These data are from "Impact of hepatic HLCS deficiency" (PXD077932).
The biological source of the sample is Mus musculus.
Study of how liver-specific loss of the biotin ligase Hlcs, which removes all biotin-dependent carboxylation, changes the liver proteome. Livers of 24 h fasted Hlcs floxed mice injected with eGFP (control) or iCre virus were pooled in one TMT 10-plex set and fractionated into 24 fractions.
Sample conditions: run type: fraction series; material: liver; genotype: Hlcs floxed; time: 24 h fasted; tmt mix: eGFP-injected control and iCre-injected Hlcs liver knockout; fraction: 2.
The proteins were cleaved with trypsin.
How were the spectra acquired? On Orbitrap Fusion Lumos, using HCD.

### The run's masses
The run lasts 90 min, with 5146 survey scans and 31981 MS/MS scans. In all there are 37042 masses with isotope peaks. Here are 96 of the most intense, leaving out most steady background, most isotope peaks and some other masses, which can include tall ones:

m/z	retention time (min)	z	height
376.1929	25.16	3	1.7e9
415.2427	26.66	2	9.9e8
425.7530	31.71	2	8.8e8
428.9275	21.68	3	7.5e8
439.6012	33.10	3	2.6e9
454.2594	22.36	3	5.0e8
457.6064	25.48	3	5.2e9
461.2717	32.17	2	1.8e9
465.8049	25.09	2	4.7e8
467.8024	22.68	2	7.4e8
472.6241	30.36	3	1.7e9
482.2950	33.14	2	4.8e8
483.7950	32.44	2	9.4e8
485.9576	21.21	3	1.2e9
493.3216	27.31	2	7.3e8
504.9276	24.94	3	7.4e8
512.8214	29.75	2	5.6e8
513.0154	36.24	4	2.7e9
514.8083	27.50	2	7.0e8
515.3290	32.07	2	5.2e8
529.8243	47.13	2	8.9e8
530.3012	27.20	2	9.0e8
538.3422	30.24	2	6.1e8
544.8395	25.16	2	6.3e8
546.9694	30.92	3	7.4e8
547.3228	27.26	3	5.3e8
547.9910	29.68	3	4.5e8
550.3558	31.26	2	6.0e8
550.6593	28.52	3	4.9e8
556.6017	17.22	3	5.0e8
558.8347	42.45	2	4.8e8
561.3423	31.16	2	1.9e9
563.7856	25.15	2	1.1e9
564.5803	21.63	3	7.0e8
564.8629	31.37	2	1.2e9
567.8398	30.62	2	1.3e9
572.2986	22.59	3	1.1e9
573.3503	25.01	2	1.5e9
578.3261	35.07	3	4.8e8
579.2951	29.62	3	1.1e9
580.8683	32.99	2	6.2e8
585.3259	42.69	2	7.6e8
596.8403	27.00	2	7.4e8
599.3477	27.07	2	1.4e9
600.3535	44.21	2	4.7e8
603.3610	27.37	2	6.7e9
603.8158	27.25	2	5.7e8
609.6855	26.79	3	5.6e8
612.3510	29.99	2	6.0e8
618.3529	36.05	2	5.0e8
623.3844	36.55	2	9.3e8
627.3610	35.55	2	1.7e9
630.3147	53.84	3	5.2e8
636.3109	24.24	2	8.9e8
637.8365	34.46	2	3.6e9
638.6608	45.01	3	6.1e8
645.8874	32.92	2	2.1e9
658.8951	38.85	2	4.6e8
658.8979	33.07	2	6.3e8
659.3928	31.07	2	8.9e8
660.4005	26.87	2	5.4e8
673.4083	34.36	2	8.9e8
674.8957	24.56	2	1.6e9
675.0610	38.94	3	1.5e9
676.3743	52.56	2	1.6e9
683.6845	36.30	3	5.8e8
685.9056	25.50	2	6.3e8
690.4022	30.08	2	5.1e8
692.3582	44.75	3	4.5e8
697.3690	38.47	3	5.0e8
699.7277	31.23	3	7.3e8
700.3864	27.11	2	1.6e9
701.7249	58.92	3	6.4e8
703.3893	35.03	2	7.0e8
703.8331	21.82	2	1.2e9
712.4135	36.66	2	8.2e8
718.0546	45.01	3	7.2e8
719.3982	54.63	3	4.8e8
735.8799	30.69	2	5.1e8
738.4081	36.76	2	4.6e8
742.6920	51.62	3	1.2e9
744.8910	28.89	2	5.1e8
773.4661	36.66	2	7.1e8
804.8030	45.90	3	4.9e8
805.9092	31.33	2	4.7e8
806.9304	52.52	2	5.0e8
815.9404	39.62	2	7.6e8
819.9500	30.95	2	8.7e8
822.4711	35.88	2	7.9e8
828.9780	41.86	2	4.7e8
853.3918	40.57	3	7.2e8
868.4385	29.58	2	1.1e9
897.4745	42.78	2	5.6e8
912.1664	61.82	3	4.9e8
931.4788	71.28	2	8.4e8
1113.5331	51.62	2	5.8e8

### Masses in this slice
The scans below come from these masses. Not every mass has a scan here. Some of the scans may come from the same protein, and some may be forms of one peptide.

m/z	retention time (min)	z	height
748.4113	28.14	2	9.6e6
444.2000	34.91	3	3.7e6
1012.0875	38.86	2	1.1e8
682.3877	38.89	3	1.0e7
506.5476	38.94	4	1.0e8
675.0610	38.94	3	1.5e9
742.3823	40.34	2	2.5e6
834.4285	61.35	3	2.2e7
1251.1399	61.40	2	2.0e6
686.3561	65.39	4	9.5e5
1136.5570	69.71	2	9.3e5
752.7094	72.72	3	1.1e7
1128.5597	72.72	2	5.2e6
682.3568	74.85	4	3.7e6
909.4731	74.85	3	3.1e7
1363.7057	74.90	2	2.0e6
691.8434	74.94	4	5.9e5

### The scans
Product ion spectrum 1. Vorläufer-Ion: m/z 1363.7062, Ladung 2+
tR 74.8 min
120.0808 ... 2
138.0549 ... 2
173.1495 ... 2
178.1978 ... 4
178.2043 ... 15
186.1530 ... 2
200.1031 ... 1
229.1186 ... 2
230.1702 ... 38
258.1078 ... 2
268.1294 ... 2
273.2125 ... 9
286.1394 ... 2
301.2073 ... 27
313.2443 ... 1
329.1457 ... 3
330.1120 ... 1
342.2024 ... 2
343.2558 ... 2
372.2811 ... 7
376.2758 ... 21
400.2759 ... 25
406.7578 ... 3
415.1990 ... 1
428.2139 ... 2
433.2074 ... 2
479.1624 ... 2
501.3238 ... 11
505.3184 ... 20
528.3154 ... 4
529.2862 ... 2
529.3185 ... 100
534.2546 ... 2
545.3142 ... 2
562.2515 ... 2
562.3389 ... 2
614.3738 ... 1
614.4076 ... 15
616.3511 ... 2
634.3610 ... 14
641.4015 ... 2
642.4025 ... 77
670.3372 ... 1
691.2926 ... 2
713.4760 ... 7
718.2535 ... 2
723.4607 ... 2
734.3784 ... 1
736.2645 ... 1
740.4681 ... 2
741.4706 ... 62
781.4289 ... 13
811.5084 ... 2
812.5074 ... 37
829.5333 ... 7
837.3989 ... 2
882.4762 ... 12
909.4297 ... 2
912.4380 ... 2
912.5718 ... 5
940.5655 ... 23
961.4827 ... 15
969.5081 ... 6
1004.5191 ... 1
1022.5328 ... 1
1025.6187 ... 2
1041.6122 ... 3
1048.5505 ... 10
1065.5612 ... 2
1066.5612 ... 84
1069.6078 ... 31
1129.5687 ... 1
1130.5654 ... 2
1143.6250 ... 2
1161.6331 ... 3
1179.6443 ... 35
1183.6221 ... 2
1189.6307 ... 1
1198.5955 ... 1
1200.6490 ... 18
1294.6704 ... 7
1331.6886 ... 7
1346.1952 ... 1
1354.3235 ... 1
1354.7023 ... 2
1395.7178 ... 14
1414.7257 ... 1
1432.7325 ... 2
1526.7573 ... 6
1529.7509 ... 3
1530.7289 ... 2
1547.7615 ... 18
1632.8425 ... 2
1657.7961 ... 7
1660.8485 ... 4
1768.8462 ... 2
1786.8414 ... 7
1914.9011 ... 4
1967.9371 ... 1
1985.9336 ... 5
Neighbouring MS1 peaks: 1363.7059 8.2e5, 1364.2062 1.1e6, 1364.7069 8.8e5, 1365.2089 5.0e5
Identified fragments: b3 at 529.3185; y7 at 1066.5612; b4 at 642.4025; b5 at 741.4706; whole tag at 230.1702; b6 at 812.5074; y8 at 1179.6443; b8 at 1069.6078; b1 at 301.2073; b2 at 400.2759; b7 at 940.5655; y1 at 376.2758; y2 at 505.3184; b12 at 1547.7615; b9 at 1200.6490; a4 at 614.4076; y10 at 1395.7178; y3 at 634.3610; y4 at 781.4289; y5 at 882.4762; a3 at 501.3238; y7-H2O at 1048.5505; a1 at 273.2125; a5 at 713.4760; y9 at 1294.6704; b10 at 1331.6886; y12 at 1657.7961; a2 at 372.2811; y13 at 1786.8414; y6 at 969.5081; y11 at 1526.7573; a7 at 912.5718; y15 at 1985.9336; y14 at 1914.9011; b13 at 1660.8485; y8-H2O at 1161.6331; b12-H2O at 1529.7509; a8 at 1041.6122; int AQE at 329.1457; int VEI at 342.2024; int VE at 229.1186; int PST at 286.1394; b5-H2O at 723.4607; int PSTFEE at 691.2926; a13 at 1632.8425; int QE at 258.1078; y3-H2O at 616.3511; b12-NH3 at 1530.7289; b11 at 1432.7325; b9-NH3 at 1183.6221; y13-H2O at 1768.8462; int PST-H2O at 268.1294; int PSTFE at 562.2515; int PSTF at 433.2074; F immonium at 120.0808; int VAQE at 428.2139; int MMTD at 479.1624; prec-H2O^2 at 1354.7023; y15-H2O at 1967.9371; int AQ at 200.1031; b11-H2O at 1414.7257
Putative IDs:
1. [TMT6plex]-AVEIVAQEMMTDLPSTFEEK[TMT6plex] (almost certain, 99%)
From: Sterol carrier protein 2 (Scp2, P32020)

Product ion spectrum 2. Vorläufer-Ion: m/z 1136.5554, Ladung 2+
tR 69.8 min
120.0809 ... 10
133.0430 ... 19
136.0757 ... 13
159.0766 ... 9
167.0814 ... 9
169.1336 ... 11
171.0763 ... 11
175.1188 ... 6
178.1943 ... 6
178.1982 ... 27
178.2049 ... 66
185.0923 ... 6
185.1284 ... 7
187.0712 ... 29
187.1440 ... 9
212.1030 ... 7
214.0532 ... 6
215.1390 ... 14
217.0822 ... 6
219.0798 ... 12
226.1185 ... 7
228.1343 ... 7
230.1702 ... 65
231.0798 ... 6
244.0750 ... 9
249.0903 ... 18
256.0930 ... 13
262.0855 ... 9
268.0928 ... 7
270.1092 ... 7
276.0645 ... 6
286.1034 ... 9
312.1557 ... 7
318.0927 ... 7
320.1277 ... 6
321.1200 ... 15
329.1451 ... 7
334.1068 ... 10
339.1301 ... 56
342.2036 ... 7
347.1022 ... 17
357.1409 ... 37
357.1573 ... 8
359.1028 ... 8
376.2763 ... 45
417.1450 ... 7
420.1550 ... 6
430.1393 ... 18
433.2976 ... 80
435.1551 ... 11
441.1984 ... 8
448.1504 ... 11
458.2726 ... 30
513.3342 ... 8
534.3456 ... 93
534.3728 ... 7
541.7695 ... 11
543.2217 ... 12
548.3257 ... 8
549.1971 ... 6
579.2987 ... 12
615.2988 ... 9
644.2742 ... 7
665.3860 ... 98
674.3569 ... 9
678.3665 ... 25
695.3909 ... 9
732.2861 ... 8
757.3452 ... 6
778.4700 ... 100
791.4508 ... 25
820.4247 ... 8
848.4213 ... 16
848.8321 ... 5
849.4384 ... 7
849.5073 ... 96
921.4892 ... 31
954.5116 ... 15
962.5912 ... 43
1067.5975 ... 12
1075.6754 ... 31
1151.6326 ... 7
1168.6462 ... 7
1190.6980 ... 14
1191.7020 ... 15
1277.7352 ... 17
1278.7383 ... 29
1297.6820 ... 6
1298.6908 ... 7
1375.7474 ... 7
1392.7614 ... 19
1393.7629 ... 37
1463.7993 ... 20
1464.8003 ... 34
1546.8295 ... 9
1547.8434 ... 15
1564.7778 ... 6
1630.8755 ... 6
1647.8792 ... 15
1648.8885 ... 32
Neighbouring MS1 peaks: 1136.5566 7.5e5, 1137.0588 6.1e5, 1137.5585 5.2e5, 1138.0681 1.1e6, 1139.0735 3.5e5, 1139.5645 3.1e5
Identified fragments: y5 at 778.4700; y4 at 665.3860; y6 at 849.5073; y3 at 534.3456; y2 at 433.2976; whole tag at 230.1702; y1 at 376.2763; y7 at 962.5912; y12 isotope at 1464.8003; y8 at 1075.6754; b2 at 187.0712; y12 at 1463.7993; C(cam) immonium at 133.0430; y11 at 1392.7614; int TM[Oxidation] at 249.0903; b4-H2O at 430.1393; b3 at 347.1022; y10 at 1277.7352; y13-CH4SO isotope at 1547.8434; y9 isotope at 1191.7020; y16-H2O^2 at 954.5116; y14-CH4SO at 1647.8792; y9 at 1190.6980; int TI at 215.1390; int M[Oxidation]A at 219.0798; b5-H2O at 543.2217; int TM[Oxidation]AD at 435.1551; b4 at 448.1504; int M[Oxidation]AD at 334.1068; y13-CH4SO at 1546.8295; int TI-CO at 187.1440; int C[Carbamidomethyl]T at 262.0855; int C[Carbamidomethyl]T-H2O at 244.0750; a2 at 159.0766; b6-H2O at 644.2742; y11-NH3 at 1375.7474; int DLL at 342.2036; int LA at 185.1284; int DSD at 318.0927; int TM[Oxidation]A at 320.1277; int DC[Carbamidomethyl] at 276.0645; a4 at 420.1550; int TM[Oxidation]-H2O at 231.0798
Putative IDs:
1. ADC[Carbamidomethyl]TITM[Oxidation]ADSDLLALMTGK[TMT6plex] (almost certain, 99%)
From: Sterol carrier protein 2 (Scp2, P32020)

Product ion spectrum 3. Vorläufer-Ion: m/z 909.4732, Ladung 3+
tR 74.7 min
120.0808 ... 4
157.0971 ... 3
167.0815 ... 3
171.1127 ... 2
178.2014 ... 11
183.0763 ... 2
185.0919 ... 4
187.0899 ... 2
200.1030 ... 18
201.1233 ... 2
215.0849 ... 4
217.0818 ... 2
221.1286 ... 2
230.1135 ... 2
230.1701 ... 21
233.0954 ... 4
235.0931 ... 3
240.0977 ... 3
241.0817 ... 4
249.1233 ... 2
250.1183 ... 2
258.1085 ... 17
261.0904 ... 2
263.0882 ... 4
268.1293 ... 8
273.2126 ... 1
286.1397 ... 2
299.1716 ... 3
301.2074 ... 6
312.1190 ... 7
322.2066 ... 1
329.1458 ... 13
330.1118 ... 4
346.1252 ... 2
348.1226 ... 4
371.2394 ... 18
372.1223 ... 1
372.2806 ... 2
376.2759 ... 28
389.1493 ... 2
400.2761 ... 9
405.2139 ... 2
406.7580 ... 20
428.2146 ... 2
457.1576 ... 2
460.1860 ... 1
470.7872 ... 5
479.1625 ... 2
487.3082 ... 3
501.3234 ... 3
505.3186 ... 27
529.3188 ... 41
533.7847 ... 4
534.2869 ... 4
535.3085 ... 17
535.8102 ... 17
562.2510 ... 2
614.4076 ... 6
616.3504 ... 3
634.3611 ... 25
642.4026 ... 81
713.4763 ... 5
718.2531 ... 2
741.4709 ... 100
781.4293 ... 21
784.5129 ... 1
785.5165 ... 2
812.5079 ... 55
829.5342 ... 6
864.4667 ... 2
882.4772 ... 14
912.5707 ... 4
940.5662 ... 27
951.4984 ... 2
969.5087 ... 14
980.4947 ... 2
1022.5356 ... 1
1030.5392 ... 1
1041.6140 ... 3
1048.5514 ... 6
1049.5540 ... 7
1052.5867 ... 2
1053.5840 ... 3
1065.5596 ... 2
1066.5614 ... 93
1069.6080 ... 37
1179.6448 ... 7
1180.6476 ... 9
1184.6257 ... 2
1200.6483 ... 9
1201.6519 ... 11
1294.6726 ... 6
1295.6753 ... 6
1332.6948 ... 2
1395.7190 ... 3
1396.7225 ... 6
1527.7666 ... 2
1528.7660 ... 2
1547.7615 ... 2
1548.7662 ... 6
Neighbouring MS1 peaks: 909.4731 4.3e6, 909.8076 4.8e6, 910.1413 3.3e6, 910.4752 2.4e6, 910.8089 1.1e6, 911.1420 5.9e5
The same neutral mass as scan 1, at another charge and at about the same time. Shared peaks include that scan's y3, y4, y5, y6, y7, y8, y9 and y10.
Identified fragments: b5 at 741.4709; y7 at 1066.5614; b4 at 642.4026; b6 at 812.5079; b3 at 529.3188; b8 at 1069.6080; y1 at 376.2759; y2 at 505.3186; b7 at 940.5662; y3 at 634.3611; whole tag at 230.1701; y4 at 781.4293; int AQ at 200.1030; int QE at 258.1085; y6 at 969.5087; y5 at 882.4772; int AQE at 329.1458; b9 isotope at 1201.6519; b9 at 1200.6483; y8 isotope at 1180.6476; b2 at 400.2761; int PST-H2O at 268.1293; y7-H2O isotope at 1049.5540; y8 at 1179.6448; b1 at 301.2074; y7-H2O at 1048.5514; y9 isotope at 1295.6753; a4 at 614.4076; y9 at 1294.6726; a5 at 713.4763; int MTD-H2O at 330.1118; int MT-H2O at 215.0849; int MTD at 348.1226; a7 at 912.5707; int PS at 185.0919; y7^2 isotope at 534.2869; int MM at 263.0882; int MT at 233.0954; F immonium at 120.0808; y7^2 at 533.7847; y10 at 1395.7190; int PS-H2O at 167.0815; a8 at 1041.6140; int QE-H2O at 240.0977; int MM-CO at 235.0931; int VAQ at 299.1716; int PS-CO at 157.0971; a3 at 501.3234; y3-H2O at 616.3504; y2-H2O at 487.3082; b8-NH3 isotope at 1053.5840; int PST at 286.1397; y6-H2O at 951.4984; int EM at 261.0904; b12 at 1547.7615; y5-H2O at 864.4667; int QE-CO at 230.1135; b8-NH3 at 1052.5867; int TD at 217.0818; int TF-CO at 221.1286; int MMTD at 479.1625; int TF at 249.1233; int PSTFE at 562.2510; int QEM at 389.1493; int VAQE at 428.2146; int VA at 171.1127; a2 at 372.2806; a1 at 273.2126; int AQEM at 460.1860; a6 at 784.5129
Putative IDs:
1. [TMT6plex]-AVEIVAQEMMTDLPSTFEEK[TMT6plex] (almost certain, 99%)
From: Sterol carrier protein 2 (Scp2, P32020)

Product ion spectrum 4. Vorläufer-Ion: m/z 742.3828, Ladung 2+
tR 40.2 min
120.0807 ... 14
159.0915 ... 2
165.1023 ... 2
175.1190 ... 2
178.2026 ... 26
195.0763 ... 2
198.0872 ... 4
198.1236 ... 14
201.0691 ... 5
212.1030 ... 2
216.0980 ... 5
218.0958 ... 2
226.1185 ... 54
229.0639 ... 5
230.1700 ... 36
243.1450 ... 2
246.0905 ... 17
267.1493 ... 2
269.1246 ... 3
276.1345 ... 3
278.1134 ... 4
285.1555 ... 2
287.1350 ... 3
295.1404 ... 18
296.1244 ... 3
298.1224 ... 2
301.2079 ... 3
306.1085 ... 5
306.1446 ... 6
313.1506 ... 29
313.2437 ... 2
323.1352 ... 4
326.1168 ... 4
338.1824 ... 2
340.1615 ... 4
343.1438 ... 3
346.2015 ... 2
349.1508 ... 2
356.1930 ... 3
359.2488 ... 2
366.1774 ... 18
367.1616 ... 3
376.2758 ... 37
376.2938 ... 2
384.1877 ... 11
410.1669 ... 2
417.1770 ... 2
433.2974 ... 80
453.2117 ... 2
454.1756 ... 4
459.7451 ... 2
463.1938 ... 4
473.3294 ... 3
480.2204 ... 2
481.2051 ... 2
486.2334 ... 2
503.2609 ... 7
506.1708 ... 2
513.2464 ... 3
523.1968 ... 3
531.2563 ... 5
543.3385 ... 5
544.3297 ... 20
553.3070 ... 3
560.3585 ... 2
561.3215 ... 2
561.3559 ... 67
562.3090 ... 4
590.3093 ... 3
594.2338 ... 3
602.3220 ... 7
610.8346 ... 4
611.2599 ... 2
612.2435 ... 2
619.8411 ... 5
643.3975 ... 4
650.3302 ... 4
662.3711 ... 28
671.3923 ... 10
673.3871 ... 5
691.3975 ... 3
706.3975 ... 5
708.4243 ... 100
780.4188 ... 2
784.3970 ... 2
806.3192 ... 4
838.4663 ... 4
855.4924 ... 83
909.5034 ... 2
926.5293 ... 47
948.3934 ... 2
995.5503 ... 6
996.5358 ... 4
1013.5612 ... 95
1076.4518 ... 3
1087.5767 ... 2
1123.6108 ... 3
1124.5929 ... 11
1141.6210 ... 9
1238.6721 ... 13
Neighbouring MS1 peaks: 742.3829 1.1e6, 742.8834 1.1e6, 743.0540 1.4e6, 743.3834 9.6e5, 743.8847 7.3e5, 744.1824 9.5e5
Identified fragments: y4 at 708.4243; y7 at 1013.5612; y5 at 855.4924; y2 at 433.2974; y3 at 561.3559; int PQ at 226.1185; y6 at 926.5293; y1 at 376.2758; whole tag at 230.1700; int PQS at 313.1506; y3-NH3 at 544.3297; int PQS-H2O at 295.1404; b2 at 246.0905; int PQ-CO at 198.1236; F immonium at 120.0807; y9 at 1238.6721; y8-NH3 at 1124.5929; int PQSA at 384.1877; y8 at 1141.6210; int SAF at 306.1446; y7-H2O at 995.5503; b2-NH3 at 229.0639; int QS at 216.0980; int PQSAF at 531.2563; y9^2 at 619.8411; b3-NH3 at 326.1168; b4-NH3 at 454.1756; int QS-H2O at 198.0872; y7-NH3 at 996.5358; y5-NH3 at 838.4663; int NPQ at 340.1615; y8-H2O^2 at 562.3090; y9-H2O^2 at 610.8346; int QSA at 287.1350; b3 at 343.1438; int FQ at 276.1345; y8-H2O at 1123.6108; int QSA-H2O at 269.1246; y4-NH3 at 691.3975; b6-H2O at 611.2599; y6-NH3 at 909.5034; y1-NH3 at 359.2488; int NP at 212.1030; b6-NH3 at 612.2435; int FFQG at 480.2204; a2 at 218.0958; int SAFF at 453.2117
Putative IDs:
1. MNPQSAFFQGK[TMT6plex] (almost certain, 99%)
From: Sterol carrier protein 2 (Scp2, P32020)

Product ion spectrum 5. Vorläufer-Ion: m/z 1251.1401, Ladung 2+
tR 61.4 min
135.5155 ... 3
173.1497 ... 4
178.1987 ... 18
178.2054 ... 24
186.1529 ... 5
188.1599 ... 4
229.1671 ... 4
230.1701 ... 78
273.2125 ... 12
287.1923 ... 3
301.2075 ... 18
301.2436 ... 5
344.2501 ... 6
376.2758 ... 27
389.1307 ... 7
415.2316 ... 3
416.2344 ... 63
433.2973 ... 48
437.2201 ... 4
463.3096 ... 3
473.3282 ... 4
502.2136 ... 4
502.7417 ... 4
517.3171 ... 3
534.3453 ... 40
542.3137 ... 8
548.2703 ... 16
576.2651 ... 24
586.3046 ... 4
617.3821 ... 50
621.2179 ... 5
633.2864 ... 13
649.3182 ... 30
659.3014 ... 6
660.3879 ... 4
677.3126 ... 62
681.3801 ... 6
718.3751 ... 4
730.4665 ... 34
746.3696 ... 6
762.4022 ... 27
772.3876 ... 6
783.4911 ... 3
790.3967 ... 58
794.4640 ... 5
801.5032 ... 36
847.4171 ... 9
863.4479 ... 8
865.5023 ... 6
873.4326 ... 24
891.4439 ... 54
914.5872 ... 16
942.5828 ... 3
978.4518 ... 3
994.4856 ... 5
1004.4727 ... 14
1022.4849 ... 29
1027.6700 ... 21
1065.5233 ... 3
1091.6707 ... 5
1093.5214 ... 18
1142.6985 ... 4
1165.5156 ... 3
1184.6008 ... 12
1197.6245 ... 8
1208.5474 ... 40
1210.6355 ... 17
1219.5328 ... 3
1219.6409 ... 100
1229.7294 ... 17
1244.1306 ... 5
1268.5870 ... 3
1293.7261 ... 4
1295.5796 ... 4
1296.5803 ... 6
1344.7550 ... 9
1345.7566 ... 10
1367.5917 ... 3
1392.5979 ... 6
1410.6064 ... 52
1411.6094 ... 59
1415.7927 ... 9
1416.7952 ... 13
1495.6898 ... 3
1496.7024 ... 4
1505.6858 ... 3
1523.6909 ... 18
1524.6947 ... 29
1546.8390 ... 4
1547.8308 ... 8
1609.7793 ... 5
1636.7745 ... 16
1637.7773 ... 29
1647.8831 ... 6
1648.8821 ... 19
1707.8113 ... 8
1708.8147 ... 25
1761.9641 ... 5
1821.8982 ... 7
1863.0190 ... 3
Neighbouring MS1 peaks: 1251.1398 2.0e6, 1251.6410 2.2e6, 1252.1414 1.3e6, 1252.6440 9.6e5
Relative to scan 2, the neutral mass is about 229.17 Da heavier. Recurring here: that scan's y1, y2 and y3. Shifted by that mass: that scan's b2 to 416.2344, b3 to 576.2651, b4 to 677.3126.
Identified fragments: whole tag at 230.1701; b2 at 416.2344; b4 at 677.3126; b11 isotope at 1411.6094; b5 at 790.3967; b6 at 891.4439; b11 at 1410.6064; y4-CH4SO at 617.3821; y2 at 433.2973; b9 at 1208.5474; y3 at 534.3453; y6-CH4SO at 801.5032; y5-CH4SO at 730.4665; a4 at 649.3182; b7 at 1022.4849; b12 isotope at 1524.6947; b13 isotope at 1637.7773; y1 at 376.2758; a5 at 762.4022; b6-H2O at 873.4326; b3 at 576.2651; y8-CH4SO at 1027.6700; b1 at 301.2075; b12 at 1523.6909; b8 at 1093.5214; y10-CH4SO at 1229.7294; y7-CH4SO at 914.5872; b13 at 1636.7745; a3 at 548.2703; b7-H2O at 1004.4727; y12-CH4SO isotope at 1416.7952; a1 at 273.2125; y11-CH4SO isotope at 1345.7566; y12-CH4SO at 1415.7927; y11-CH4SO at 1344.7550; y13-CH4SO isotope at 1547.8308; b14 at 1707.8113; a6 at 863.4479; int ADSD at 389.1307; b5-H2O at 772.3876; b4-H2O at 659.3014; b11-H2O at 1392.5979; b10 isotope at 1296.5803; y14-CH4SO at 1647.8831; y6 at 865.5023; y4 at 681.3801; a7 at 994.4856; y5 at 794.4640; y8 at 1091.6707; y13-CH4SO at 1546.8390; b10 at 1295.5796; y10 at 1293.7261; y9-CH4SO at 1142.6985; a12 isotope at 1496.7024; a8 at 1065.5233; a12 at 1495.6898; y3-NH3 at 517.3171; b12-H2O at 1505.6858
Putative IDs:
1. [TMT6plex]-ADC[Carbamidomethyl]TITMADSDLLALM[Oxidation]TGK[TMT6plex] (almost certain, 99%)
From: Sterol carrier protein 2 (Scp2, P32020)

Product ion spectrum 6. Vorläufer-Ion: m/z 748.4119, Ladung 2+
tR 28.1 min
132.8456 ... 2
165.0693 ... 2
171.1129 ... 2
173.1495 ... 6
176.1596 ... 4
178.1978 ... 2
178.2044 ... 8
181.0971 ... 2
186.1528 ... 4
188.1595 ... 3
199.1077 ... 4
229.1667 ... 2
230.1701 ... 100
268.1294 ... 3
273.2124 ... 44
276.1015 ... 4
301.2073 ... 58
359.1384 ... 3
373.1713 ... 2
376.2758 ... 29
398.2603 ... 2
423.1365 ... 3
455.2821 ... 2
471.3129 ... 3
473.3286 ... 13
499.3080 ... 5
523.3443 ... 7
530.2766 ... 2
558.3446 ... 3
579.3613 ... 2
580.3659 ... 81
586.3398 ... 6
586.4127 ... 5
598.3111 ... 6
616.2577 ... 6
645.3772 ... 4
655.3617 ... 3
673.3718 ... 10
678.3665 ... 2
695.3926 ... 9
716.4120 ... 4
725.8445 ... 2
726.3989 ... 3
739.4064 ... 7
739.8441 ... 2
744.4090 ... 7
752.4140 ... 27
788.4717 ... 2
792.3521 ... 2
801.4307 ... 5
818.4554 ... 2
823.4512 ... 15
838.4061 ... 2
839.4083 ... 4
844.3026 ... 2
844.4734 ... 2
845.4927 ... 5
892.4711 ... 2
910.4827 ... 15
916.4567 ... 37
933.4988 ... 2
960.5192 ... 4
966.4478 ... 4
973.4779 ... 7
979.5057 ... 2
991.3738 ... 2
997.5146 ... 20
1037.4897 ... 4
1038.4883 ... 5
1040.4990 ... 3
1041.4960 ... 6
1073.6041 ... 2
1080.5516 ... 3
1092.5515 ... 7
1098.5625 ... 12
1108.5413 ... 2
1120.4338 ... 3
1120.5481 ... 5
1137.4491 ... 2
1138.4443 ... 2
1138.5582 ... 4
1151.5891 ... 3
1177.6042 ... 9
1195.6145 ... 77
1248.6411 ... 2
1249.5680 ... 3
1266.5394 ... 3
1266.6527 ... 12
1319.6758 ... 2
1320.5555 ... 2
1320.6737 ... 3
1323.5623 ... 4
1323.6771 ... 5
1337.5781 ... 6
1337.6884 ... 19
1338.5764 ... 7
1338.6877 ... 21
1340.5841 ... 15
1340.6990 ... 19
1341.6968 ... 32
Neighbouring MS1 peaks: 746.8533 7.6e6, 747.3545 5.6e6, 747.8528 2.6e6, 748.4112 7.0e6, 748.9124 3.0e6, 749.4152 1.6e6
Identified fragments: whole tag at 230.1701; y3 at 580.3659; y10 at 1195.6145; b1 at 301.2073; a1 at 273.2124; b8 at 916.4567; y1 at 376.2758; y5 at 752.4140; y8 at 997.5146; y6 at 823.4512; y7 at 910.4827; y9 at 1098.5625; b5 at 673.3718; y10-H2O at 1177.6042; y4 at 695.3926; b9 at 973.4779; a10 at 1092.5515; b6 at 744.4090; y2 at 523.3443; prec-H2O^2 at 739.4064; b4 at 586.3398; y10^2 at 598.3111; b3 at 499.3080; b7 at 801.4307; b10 at 1120.5481; a6 at 716.4120; int PT at 199.1077; a5 at 645.3772; b6-H2O at 726.3989; y9-H2O at 1080.5516; a4 at 558.3446; b5-H2O at 655.3617; a3 at 471.3129; int PT-CO at 171.1129; b2 at 398.2603; y8-H2O at 979.5057; y7-H2O at 892.4711; int PT-H2O at 181.0971; int PTSS at 373.1713; y4-NH3 at 678.3665
Putative IDs:
1. [TMT6plex]-APTSSAGDGFK[TMT6plex] (almost certain, 99%)
From: Sterol carrier protein 2 (Scp2, P32020)

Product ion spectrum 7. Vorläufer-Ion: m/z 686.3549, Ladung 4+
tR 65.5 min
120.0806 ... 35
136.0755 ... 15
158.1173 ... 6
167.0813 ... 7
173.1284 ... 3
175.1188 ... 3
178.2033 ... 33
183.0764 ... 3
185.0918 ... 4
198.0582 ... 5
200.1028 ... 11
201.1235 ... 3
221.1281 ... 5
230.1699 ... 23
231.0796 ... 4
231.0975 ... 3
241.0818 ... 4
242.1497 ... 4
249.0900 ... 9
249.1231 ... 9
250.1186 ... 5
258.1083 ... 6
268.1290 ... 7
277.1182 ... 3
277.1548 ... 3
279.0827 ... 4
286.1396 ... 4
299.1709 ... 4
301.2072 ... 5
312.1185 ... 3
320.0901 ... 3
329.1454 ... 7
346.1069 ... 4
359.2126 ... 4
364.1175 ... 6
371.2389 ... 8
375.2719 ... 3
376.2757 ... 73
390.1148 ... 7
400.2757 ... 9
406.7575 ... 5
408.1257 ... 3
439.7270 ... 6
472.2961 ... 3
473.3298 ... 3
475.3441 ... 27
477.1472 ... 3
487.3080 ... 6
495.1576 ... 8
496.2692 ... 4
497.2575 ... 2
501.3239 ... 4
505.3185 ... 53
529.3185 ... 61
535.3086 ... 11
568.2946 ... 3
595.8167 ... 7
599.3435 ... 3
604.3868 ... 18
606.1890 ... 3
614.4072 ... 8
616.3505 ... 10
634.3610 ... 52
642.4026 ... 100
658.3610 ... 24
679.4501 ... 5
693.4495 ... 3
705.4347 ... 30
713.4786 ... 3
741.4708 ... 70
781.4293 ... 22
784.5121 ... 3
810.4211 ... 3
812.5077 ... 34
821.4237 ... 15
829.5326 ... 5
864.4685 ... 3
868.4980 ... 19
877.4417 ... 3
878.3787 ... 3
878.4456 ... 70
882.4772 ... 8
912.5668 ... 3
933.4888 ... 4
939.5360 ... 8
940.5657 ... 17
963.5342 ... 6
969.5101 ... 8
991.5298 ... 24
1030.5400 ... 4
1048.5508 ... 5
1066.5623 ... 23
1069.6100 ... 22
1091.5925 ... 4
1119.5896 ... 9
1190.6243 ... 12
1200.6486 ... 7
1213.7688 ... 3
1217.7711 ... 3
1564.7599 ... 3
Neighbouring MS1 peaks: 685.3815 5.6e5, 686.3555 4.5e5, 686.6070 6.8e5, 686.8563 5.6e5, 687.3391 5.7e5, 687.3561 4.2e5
Against scan 1, the neutral mass is about 15.99 Da heavier. The peaks in common include scan 1's b9, y1, y2, y3, y4, y5, y6 and y7.
Identified fragments: b4 at 642.4026; y1 at 376.2757; b5 at 741.4708; b3 at 529.3185; y2 at 505.3185; y3 at 634.3610; F immonium at 120.0806; b6 at 812.5077; whole tag at 230.1699; y7 at 1066.5623; b8 at 1069.6100; y4 at 781.4293; b7 at 940.5657; int AQ at 200.1028; y3-H2O at 616.3505; b2 at 400.2757; int M[Oxidation]T at 249.0900; int TF at 249.1231; y5 at 882.4772; y6 at 969.5101; a4 at 614.4072; int MM[Oxidation]TD at 495.1576; int AQE at 329.1454; int PS-H2O at 167.0813; b9 at 1200.6486; int PST-H2O at 268.1290; int EMM[Oxidation]-H2O at 390.1148; y2-H2O at 487.3080; int M[Oxidation]TD at 364.1175; int QE at 258.1083; int TF-CO at 221.1281; y7-H2O at 1048.5508; b1 at 301.2072; a3 at 501.3239; int M[Oxidation]TD-H2O at 346.1069; int MM[Oxidation] at 279.0827; int PS at 185.0918; int PST at 286.1396; int VAQ at 299.1709; int M[Oxidation]T-H2O at 231.0796; int FE at 277.1182; int EMM[Oxidation] at 408.1257; a5 at 713.4786; a7 at 912.5668; y5-H2O at 864.4685; a6 at 784.5121
Putative IDs:
1. [TMT6plex]-AVEIVAQEMM[Oxidation]TDLPSTFEEK[TMT6plex] (highly likely, 95%)
2. [TMT6plex]-AVEIVAQEM[Oxidation]MTDLPSTFEEK[TMT6plex] (less likely, 5%)
From: Sterol carrier protein 2 (Scp2, P32020)

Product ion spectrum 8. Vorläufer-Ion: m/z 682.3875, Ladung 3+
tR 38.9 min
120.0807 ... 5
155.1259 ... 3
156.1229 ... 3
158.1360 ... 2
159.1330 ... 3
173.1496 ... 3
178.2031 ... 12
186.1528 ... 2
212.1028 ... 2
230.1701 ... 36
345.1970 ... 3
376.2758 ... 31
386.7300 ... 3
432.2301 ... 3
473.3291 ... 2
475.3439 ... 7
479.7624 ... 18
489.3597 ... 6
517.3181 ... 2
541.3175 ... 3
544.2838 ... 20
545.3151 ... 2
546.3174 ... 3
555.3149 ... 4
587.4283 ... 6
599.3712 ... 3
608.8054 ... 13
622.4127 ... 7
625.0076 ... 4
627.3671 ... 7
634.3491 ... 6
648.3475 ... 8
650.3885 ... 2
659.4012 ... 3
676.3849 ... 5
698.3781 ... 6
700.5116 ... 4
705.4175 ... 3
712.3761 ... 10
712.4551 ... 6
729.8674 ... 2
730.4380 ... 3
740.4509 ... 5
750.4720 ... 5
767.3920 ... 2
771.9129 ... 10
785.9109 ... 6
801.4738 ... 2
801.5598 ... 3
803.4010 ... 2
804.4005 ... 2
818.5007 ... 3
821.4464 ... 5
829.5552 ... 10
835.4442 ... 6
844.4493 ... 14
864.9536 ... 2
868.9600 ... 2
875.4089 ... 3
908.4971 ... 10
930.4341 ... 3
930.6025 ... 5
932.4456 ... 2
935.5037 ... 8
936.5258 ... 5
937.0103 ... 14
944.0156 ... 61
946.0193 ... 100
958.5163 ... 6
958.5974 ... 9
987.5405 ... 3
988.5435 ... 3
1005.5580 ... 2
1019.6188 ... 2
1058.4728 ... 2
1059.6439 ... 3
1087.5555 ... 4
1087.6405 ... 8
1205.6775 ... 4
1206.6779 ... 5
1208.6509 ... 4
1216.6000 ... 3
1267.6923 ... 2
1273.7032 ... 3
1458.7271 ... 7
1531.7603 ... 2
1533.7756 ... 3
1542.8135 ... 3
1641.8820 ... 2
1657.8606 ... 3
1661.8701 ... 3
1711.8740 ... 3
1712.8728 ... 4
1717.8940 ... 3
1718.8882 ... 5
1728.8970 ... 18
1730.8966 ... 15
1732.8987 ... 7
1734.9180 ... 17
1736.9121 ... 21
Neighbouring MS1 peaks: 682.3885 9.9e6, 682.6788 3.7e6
Identified fragments: whole tag at 230.1701; y1 at 376.2758; y7^2 at 544.2838; y6^2 at 479.7624; y8^2 at 608.8054; b3 at 829.5552; b8^2 at 712.3761; b4 at 958.5974; b7^2 at 648.3475; b5 at 1087.6405; y10 at 1458.7271; y3 at 622.4127; y2 at 475.3439; b1 at 587.4283; b9^2 at 785.9109; y6 at 958.5163; b10^2 at 835.4442; y4 at 750.4720; a4 at 930.6025; prec-H2O^3 at 676.3849; F immonium at 120.0807; y7 at 1087.5555; b2 at 700.5116; y8 at 1216.6000; a5 at 1059.6439; a3 at 801.5598; y10^2 at 729.8674
Putative IDs:
1. [TMT6plex]-K[TMT6plex]LEEEGEQFVK[TMT6plex] and a sodium ion in place of a proton (+21.982 Da), position not fixed by the fragments (highly likely, 90%)
From: Sterol carrier protein 2 (Scp2, P32020)

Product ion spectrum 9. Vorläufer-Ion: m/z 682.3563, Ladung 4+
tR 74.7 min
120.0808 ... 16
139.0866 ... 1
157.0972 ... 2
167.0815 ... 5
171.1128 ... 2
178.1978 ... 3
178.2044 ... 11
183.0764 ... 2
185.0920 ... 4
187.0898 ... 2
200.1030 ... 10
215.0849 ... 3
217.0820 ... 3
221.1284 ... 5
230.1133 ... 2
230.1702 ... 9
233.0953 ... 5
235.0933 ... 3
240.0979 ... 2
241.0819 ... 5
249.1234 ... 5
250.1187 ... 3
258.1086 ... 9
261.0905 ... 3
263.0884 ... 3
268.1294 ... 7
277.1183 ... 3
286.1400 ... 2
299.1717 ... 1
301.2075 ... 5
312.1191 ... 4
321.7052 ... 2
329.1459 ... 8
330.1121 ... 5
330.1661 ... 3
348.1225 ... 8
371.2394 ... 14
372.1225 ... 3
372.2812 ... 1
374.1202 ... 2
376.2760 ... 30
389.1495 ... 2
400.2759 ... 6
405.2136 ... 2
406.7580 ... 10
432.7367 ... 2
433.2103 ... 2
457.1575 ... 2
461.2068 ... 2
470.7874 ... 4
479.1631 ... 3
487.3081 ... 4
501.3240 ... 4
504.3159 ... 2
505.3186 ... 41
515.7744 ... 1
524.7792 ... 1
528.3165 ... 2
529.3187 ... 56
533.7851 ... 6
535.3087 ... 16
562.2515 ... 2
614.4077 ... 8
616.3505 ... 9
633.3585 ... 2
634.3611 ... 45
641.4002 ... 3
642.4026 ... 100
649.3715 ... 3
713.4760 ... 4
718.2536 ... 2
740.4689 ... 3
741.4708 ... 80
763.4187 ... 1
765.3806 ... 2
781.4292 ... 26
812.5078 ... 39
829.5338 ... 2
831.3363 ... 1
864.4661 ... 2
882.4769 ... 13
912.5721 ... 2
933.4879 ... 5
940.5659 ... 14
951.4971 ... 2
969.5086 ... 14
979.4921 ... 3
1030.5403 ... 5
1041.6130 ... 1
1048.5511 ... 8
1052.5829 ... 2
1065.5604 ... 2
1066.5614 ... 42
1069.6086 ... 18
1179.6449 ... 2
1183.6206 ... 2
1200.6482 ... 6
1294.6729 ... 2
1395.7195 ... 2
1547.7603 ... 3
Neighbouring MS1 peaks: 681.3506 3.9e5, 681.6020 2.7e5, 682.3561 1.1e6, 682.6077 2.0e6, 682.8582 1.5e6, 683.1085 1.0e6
The same neutral mass as scan 3, at another charge and at about the same time. The peaks in common include scan 3's y4, y5, y6, y7, y7^2, y8, y9 and y10.
Identified fragments: b4 at 642.4026; b5 at 741.4708; b3 at 529.3187; y3 at 634.3611; y7 at 1066.5614; y2 at 505.3186; b6 at 812.5078; y1 at 376.2760; y4 at 781.4292; b8 at 1069.6086; F immonium at 120.0808; y6 at 969.5086; b7 at 940.5659; y5 at 882.4769; int AQ at 200.1030; whole tag at 230.1702; y3-H2O at 616.3505; int QE at 258.1086; int MTD at 348.1225; int AQE at 329.1459; a4 at 614.4077; y7-H2O at 1048.5511; int PST-H2O at 268.1294; y7^2 at 533.7851; b2 at 400.2759; b9 at 1200.6482; int TF-CO at 221.1284; int MTD-H2O at 330.1121; b1 at 301.2075; int PS-H2O at 167.0815; int MT at 233.0953; int TF at 249.1234; a5 at 713.4760; y2-H2O at 487.3081; a3 at 501.3240; int PS at 185.0920; int MM-CO at 235.0933; int FE at 277.1183; int MMTD at 479.1631; int MM at 263.0884; b12 at 1547.7603; int MT-H2O at 215.0849; int EM at 261.0905; int TDL at 330.1661; int TD at 217.0820; b8-NH3 at 1052.5829; y8 at 1179.6449; y5-H2O at 864.4661; int QEM at 389.1495; y6-H2O at 951.4971; y9 at 1294.6729; int PSTF at 433.2103; int PS-CO at 157.0972; int PST at 286.1400; int QE-H2O at 240.0979; b9-NH3 at 1183.6206; y10 at 1395.7195; y5-H2O^2 at 432.7367; int VA at 171.1128; int MTDL at 461.2068; a7 at 912.5721; int PSTFE at 562.2515; int QE-CO at 230.1133; y7-H2O^2 at 524.7792; int VAQ at 299.1717; y4-H2O at 763.4187; a2 at 372.2812; a8 at 1041.6130
Putative IDs:
1. [TMT6plex]-AVEIVAQEMMTDLPSTFEEK[TMT6plex] (almost certain, 99%)
From: Sterol carrier protein 2 (Scp2, P32020)

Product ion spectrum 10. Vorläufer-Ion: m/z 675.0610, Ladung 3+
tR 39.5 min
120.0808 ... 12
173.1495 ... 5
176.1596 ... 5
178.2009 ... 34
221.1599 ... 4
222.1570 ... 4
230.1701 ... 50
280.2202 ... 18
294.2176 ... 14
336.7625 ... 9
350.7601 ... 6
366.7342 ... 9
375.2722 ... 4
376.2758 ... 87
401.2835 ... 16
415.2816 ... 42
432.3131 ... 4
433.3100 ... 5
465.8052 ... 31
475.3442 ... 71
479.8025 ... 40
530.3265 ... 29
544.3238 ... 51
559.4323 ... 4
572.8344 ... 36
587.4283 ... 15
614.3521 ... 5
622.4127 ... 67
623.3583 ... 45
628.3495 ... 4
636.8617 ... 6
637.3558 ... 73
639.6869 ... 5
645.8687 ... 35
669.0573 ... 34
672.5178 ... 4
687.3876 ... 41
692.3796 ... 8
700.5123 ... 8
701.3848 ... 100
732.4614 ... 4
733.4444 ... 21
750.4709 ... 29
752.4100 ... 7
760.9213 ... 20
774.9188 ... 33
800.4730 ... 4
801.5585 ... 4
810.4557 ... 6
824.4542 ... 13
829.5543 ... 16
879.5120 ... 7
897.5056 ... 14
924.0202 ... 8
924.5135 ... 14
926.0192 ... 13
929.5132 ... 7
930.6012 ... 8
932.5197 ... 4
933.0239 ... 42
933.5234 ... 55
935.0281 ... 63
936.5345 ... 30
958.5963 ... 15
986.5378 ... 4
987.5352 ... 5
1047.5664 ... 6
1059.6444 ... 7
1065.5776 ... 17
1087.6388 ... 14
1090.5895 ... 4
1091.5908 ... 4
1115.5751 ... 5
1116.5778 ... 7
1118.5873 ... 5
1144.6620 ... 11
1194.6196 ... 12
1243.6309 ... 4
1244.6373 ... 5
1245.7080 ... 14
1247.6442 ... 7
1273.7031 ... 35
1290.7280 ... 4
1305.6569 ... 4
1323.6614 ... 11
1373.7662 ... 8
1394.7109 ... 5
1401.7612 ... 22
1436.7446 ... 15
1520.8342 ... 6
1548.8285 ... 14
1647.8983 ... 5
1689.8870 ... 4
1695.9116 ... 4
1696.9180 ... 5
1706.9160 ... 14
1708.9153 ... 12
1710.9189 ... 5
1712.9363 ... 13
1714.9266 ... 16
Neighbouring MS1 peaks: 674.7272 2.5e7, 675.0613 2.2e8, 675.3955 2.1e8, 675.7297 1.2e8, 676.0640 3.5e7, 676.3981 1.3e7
Against scan 8, the neutral mass is about 21.98 Da lighter. Shared peaks include scan 8's b2, b3, b4, b5, y1, y2, y3 and y4. Shifted by that mass, divided by the ion's charge: scan 8's b7^2 to 637.3558, b8^2 to 701.3848, b9^2 to 774.9188, b10^2 to 824.4542, y6 to 936.5345.
Identified fragments: b8^2 at 701.3848; y1 at 376.2758; b7^2 at 637.3558; y2 at 475.3442; y3 at 622.4127; b5^2 at 544.3238; whole tag at 230.1701; b3^2 at 415.2816; b4^2 at 479.8025; b6^2 at 572.8344; b7 at 1273.7031; prec-H2O^3 at 669.0573; b9^2 at 774.9188; y6 at 936.5345; y4 at 750.4709; b8 at 1401.7612; y4-NH3 at 733.4444; y7 at 1065.5776; b3 at 829.5543; y10 at 1436.7446; b4 at 958.5963; b1 at 587.4283; b5 at 1087.6388; a7 at 1245.7080; b1^2 at 294.2176; b9 at 1548.8285; b10^2 at 824.4542; y8 at 1194.6196; F immonium at 120.0808; y9 at 1323.6614; b6 at 1144.6620; b8-H2O^2 at 692.3796; a8 at 1373.7662; b2 at 700.5123; a4 at 930.6012; a5 at 1059.6444; y5 at 879.5120; b2^2 at 350.7601; a9 at 1520.8342; y7-H2O at 1047.5664; b10 at 1647.8983; a3 at 801.5585; y4-H2O at 732.4614; y9-H2O at 1305.6569; b7-H2O^2 at 628.3495; a1 at 559.4323; a2 at 672.5178
Putative IDs:
1. [TMT6plex]-K[TMT6plex]LEEEGEQFVK[TMT6plex] (almost certain, 99%)
From: Sterol carrier protein 2 (Scp2, P32020)

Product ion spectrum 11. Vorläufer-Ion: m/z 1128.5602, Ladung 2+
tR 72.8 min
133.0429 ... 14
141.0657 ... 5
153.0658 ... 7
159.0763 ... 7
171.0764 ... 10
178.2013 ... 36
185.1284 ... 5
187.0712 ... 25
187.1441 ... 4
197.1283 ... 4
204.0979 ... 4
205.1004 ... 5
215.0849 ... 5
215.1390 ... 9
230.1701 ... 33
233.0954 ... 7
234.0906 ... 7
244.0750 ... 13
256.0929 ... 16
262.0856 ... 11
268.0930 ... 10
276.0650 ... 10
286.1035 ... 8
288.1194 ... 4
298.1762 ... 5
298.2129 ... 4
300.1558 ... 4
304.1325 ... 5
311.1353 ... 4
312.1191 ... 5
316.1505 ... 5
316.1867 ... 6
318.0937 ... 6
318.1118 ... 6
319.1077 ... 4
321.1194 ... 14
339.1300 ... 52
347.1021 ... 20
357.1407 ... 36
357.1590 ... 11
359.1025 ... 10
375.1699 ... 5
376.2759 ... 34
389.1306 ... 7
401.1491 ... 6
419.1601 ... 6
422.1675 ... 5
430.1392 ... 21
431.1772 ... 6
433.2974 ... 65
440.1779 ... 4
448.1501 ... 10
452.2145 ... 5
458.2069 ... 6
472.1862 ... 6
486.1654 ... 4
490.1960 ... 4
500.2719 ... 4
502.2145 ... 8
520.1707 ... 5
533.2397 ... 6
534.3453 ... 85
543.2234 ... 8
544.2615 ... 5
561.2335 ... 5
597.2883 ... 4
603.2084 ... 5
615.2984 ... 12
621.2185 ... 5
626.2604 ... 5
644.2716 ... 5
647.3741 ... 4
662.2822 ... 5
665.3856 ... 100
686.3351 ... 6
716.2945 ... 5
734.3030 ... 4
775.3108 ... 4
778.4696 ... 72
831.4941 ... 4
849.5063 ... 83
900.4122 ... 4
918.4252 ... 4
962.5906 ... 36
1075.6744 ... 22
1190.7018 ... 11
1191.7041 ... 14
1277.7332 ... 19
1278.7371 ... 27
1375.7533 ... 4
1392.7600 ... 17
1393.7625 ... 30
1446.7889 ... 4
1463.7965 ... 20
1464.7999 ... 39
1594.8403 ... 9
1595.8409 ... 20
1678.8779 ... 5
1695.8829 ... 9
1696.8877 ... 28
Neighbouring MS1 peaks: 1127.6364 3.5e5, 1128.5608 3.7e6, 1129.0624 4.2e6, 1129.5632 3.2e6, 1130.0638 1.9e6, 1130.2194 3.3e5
Compared with scan 2, this peptide measures about 15.99 Da lighter. The peaks in common include scan 2's y5, y6, y7, y8, y9, y10, y11 and y12.
Identified fragments: y4 at 665.3856; y3 at 534.3453; y6 at 849.5063; y5 at 778.4696; y2 at 433.2974; y7 at 962.5906; y1 at 376.2759; whole tag at 230.1701; y10 isotope at 1278.7371; b2 at 187.0712; y8 at 1075.6744; b4-H2O at 430.1392; b3 at 347.1021; y12 at 1463.7965; y10 at 1277.7332; y11 at 1392.7600; C(cam) immonium at 133.0429; y9 isotope at 1191.7041; int C[Carbamidomethyl]T-H2O at 244.0750; int C[Carbamidomethyl]T at 262.0856; int C[Carbamidomethyl]TI-H2O at 357.1590; y9 at 1190.7018; int DC[Carbamidomethyl] at 276.0650; b4 at 448.1501; y13 at 1594.8403; y14 at 1695.8829; int TI at 215.1390; b5-H2O at 543.2234; int TM at 233.0954; int C[Carbamidomethyl]T-CO at 234.0906; int ADSD at 389.1306; a2 at 159.0763; int MAD at 318.1118; int TMAD at 419.1601; int TIT at 316.1867; int DSD at 318.0937; a5 at 533.2397; int DSDL at 431.1772; int TIT-H2O at 298.1762; int SDL at 316.1505; int TM-CO at 205.1004; int LA at 185.1284; int C[Carbamidomethyl]TI at 375.1699; b6 at 662.2822; int TM-H2O at 215.0849; int TMA at 304.1325; b6-H2O at 644.2716; b5 at 561.2335; int LLA at 298.2129; int TI-H2O at 197.1283; y4-H2O at 647.3741; int TI-CO at 187.1441; b7-H2O at 775.3108; int DC[Carbamidomethyl]TI at 490.1960; y6-H2O at 831.4941; a3 at 319.1077
Putative IDs:
1. ADC[Carbamidomethyl]TITMADSDLLALMTGK[TMT6plex] (almost certain, 99%)
From: Sterol carrier protein 2 (Scp2, P32020)

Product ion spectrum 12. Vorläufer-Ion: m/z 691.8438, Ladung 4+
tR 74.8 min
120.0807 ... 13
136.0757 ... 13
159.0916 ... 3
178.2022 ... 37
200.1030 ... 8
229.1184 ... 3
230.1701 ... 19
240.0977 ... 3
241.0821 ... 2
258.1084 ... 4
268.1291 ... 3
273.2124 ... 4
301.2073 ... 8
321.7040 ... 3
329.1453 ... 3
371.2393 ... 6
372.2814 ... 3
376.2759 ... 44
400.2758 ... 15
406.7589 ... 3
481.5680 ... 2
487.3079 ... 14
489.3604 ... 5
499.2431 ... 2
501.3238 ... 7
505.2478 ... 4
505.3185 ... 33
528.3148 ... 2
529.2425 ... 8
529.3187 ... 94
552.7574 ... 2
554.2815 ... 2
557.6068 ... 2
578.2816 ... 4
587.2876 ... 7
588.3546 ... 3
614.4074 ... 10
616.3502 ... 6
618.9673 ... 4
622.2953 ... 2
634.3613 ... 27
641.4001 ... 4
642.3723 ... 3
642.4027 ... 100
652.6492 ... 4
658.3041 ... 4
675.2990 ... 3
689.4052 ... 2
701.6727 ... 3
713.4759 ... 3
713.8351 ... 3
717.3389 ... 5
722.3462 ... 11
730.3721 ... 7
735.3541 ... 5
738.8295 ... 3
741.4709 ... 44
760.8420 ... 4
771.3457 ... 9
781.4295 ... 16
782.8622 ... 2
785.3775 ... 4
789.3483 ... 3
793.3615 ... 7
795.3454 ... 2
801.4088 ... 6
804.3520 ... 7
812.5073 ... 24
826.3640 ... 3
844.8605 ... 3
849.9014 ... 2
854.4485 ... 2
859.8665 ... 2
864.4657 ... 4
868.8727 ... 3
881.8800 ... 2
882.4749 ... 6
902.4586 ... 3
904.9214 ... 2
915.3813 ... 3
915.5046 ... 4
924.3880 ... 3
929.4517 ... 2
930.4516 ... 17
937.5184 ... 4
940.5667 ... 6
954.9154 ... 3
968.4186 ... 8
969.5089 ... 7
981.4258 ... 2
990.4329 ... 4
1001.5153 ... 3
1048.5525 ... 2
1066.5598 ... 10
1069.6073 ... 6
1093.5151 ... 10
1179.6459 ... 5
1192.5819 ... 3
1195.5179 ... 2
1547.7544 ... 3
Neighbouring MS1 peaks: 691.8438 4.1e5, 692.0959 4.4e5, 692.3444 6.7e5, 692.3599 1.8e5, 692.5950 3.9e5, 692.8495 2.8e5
Relative to scan 1, the neutral mass is about 37.95 Da heavier. The peaks in common include that scan's y1, y2, y3, y4, y5, y6, y7 and y8.
Identified fragments: b4 at 642.4027; b3 at 529.3187; y1 at 376.2759; b5 at 741.4709; y2 at 505.3185; y3 at 634.3613; b6 at 812.5073; whole tag at 230.1701; y4 at 781.4295; b2 at 400.2758; y2-H2O at 487.3079; F immonium at 120.0807; y7 at 1066.5598; a4 at 614.4074; int AQ at 200.1030; y14-NH3^2 at 968.4186; b1 at 301.2073; a3 at 501.3238; y6 at 969.5089; y3-H2O at 616.3502; b8 at 1069.6073; y5 at 882.4749; b7 at 940.5667; y8 at 1179.6459; y10^2 at 717.3389; int QE at 258.1084; y5-H2O at 864.4657; y9-NH3^2 at 658.3041; a1 at 273.2124; int AQE at 329.1453; a5 at 713.4759; int VE at 229.1184; a2 at 372.2814; int QE-H2O at 240.0977; y11^2 at 782.8622; y7-H2O at 1048.5525
Putative IDs:
1. [TMT6plex]-AVEIVAQEMMTDLPSTFEEK[TMT6plex] + a calcium ion in place of two protons (+37.947 Da) (site open) (highly likely, 90%)
From: Sterol carrier protein 2 (Scp2, P32020)

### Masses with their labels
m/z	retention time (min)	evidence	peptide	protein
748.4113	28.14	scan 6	[TMT6plex]-APTSSAGDGFK[TMT6plex]	Scp2
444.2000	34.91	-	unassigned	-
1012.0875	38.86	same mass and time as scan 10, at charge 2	[TMT6plex]-K[TMT6plex]LEEEGEQFVK[TMT6plex]	Scp2
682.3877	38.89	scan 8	[TMT6plex]-K[TMT6plex]LEEEGEQFVK[TMT6plex] + a sodium ion in place of a proton (+21.982 Da) (site open)	Scp2
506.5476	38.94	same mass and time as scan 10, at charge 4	[TMT6plex]-K[TMT6plex]LEEEGEQFVK[TMT6plex]	Scp2
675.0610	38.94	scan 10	[TMT6plex]-K[TMT6plex]LEEEGEQFVK[TMT6plex]	Scp2
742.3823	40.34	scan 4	MNPQSAFFQGK[TMT6plex]	Scp2
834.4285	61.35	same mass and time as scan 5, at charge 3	[TMT6plex]-ADC[Carbamidomethyl]TITMADSDLLALM[Oxidation]TGK[TMT6plex]	Scp2
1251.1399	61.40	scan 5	[TMT6plex]-ADC[Carbamidomethyl]TITMADSDLLALM[Oxidation]TGK[TMT6plex]	Scp2
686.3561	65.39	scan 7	[TMT6plex]-AVEIVAQEMM[Oxidation]TDLPSTFEEK[TMT6plex] (site uncertain)	Scp2
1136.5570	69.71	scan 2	ADC[Carbamidomethyl]TITM[Oxidation]ADSDLLALMTGK[TMT6plex]	Scp2
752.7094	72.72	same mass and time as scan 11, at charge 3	ADC[Carbamidomethyl]TITMADSDLLALMTGK[TMT6plex]	Scp2
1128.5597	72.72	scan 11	ADC[Carbamidomethyl]TITMADSDLLALMTGK[TMT6plex]	Scp2
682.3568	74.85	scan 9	[TMT6plex]-AVEIVAQEMMTDLPSTFEEK[TMT6plex]	Scp2
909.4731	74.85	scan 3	[TMT6plex]-AVEIVAQEMMTDLPSTFEEK[TMT6plex]	Scp2
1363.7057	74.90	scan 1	[TMT6plex]-AVEIVAQEMMTDLPSTFEEK[TMT6plex]	Scp2
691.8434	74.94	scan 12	[TMT6plex]-AVEIVAQEMMTDLPSTFEEK[TMT6plex] + a calcium ion in place of two protons (+37.947 Da) (site open)	Scp2

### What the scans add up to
- Scans 1, 2, 3, 4, 5, 6, 7, 8, 9, 10, 11 and 12: 5 peptides of Sterol carrier protein 2 (Scp2, P32020). These scans cover residues 251-270, 422-432, 443-453 and 493-522 of its 547 residues.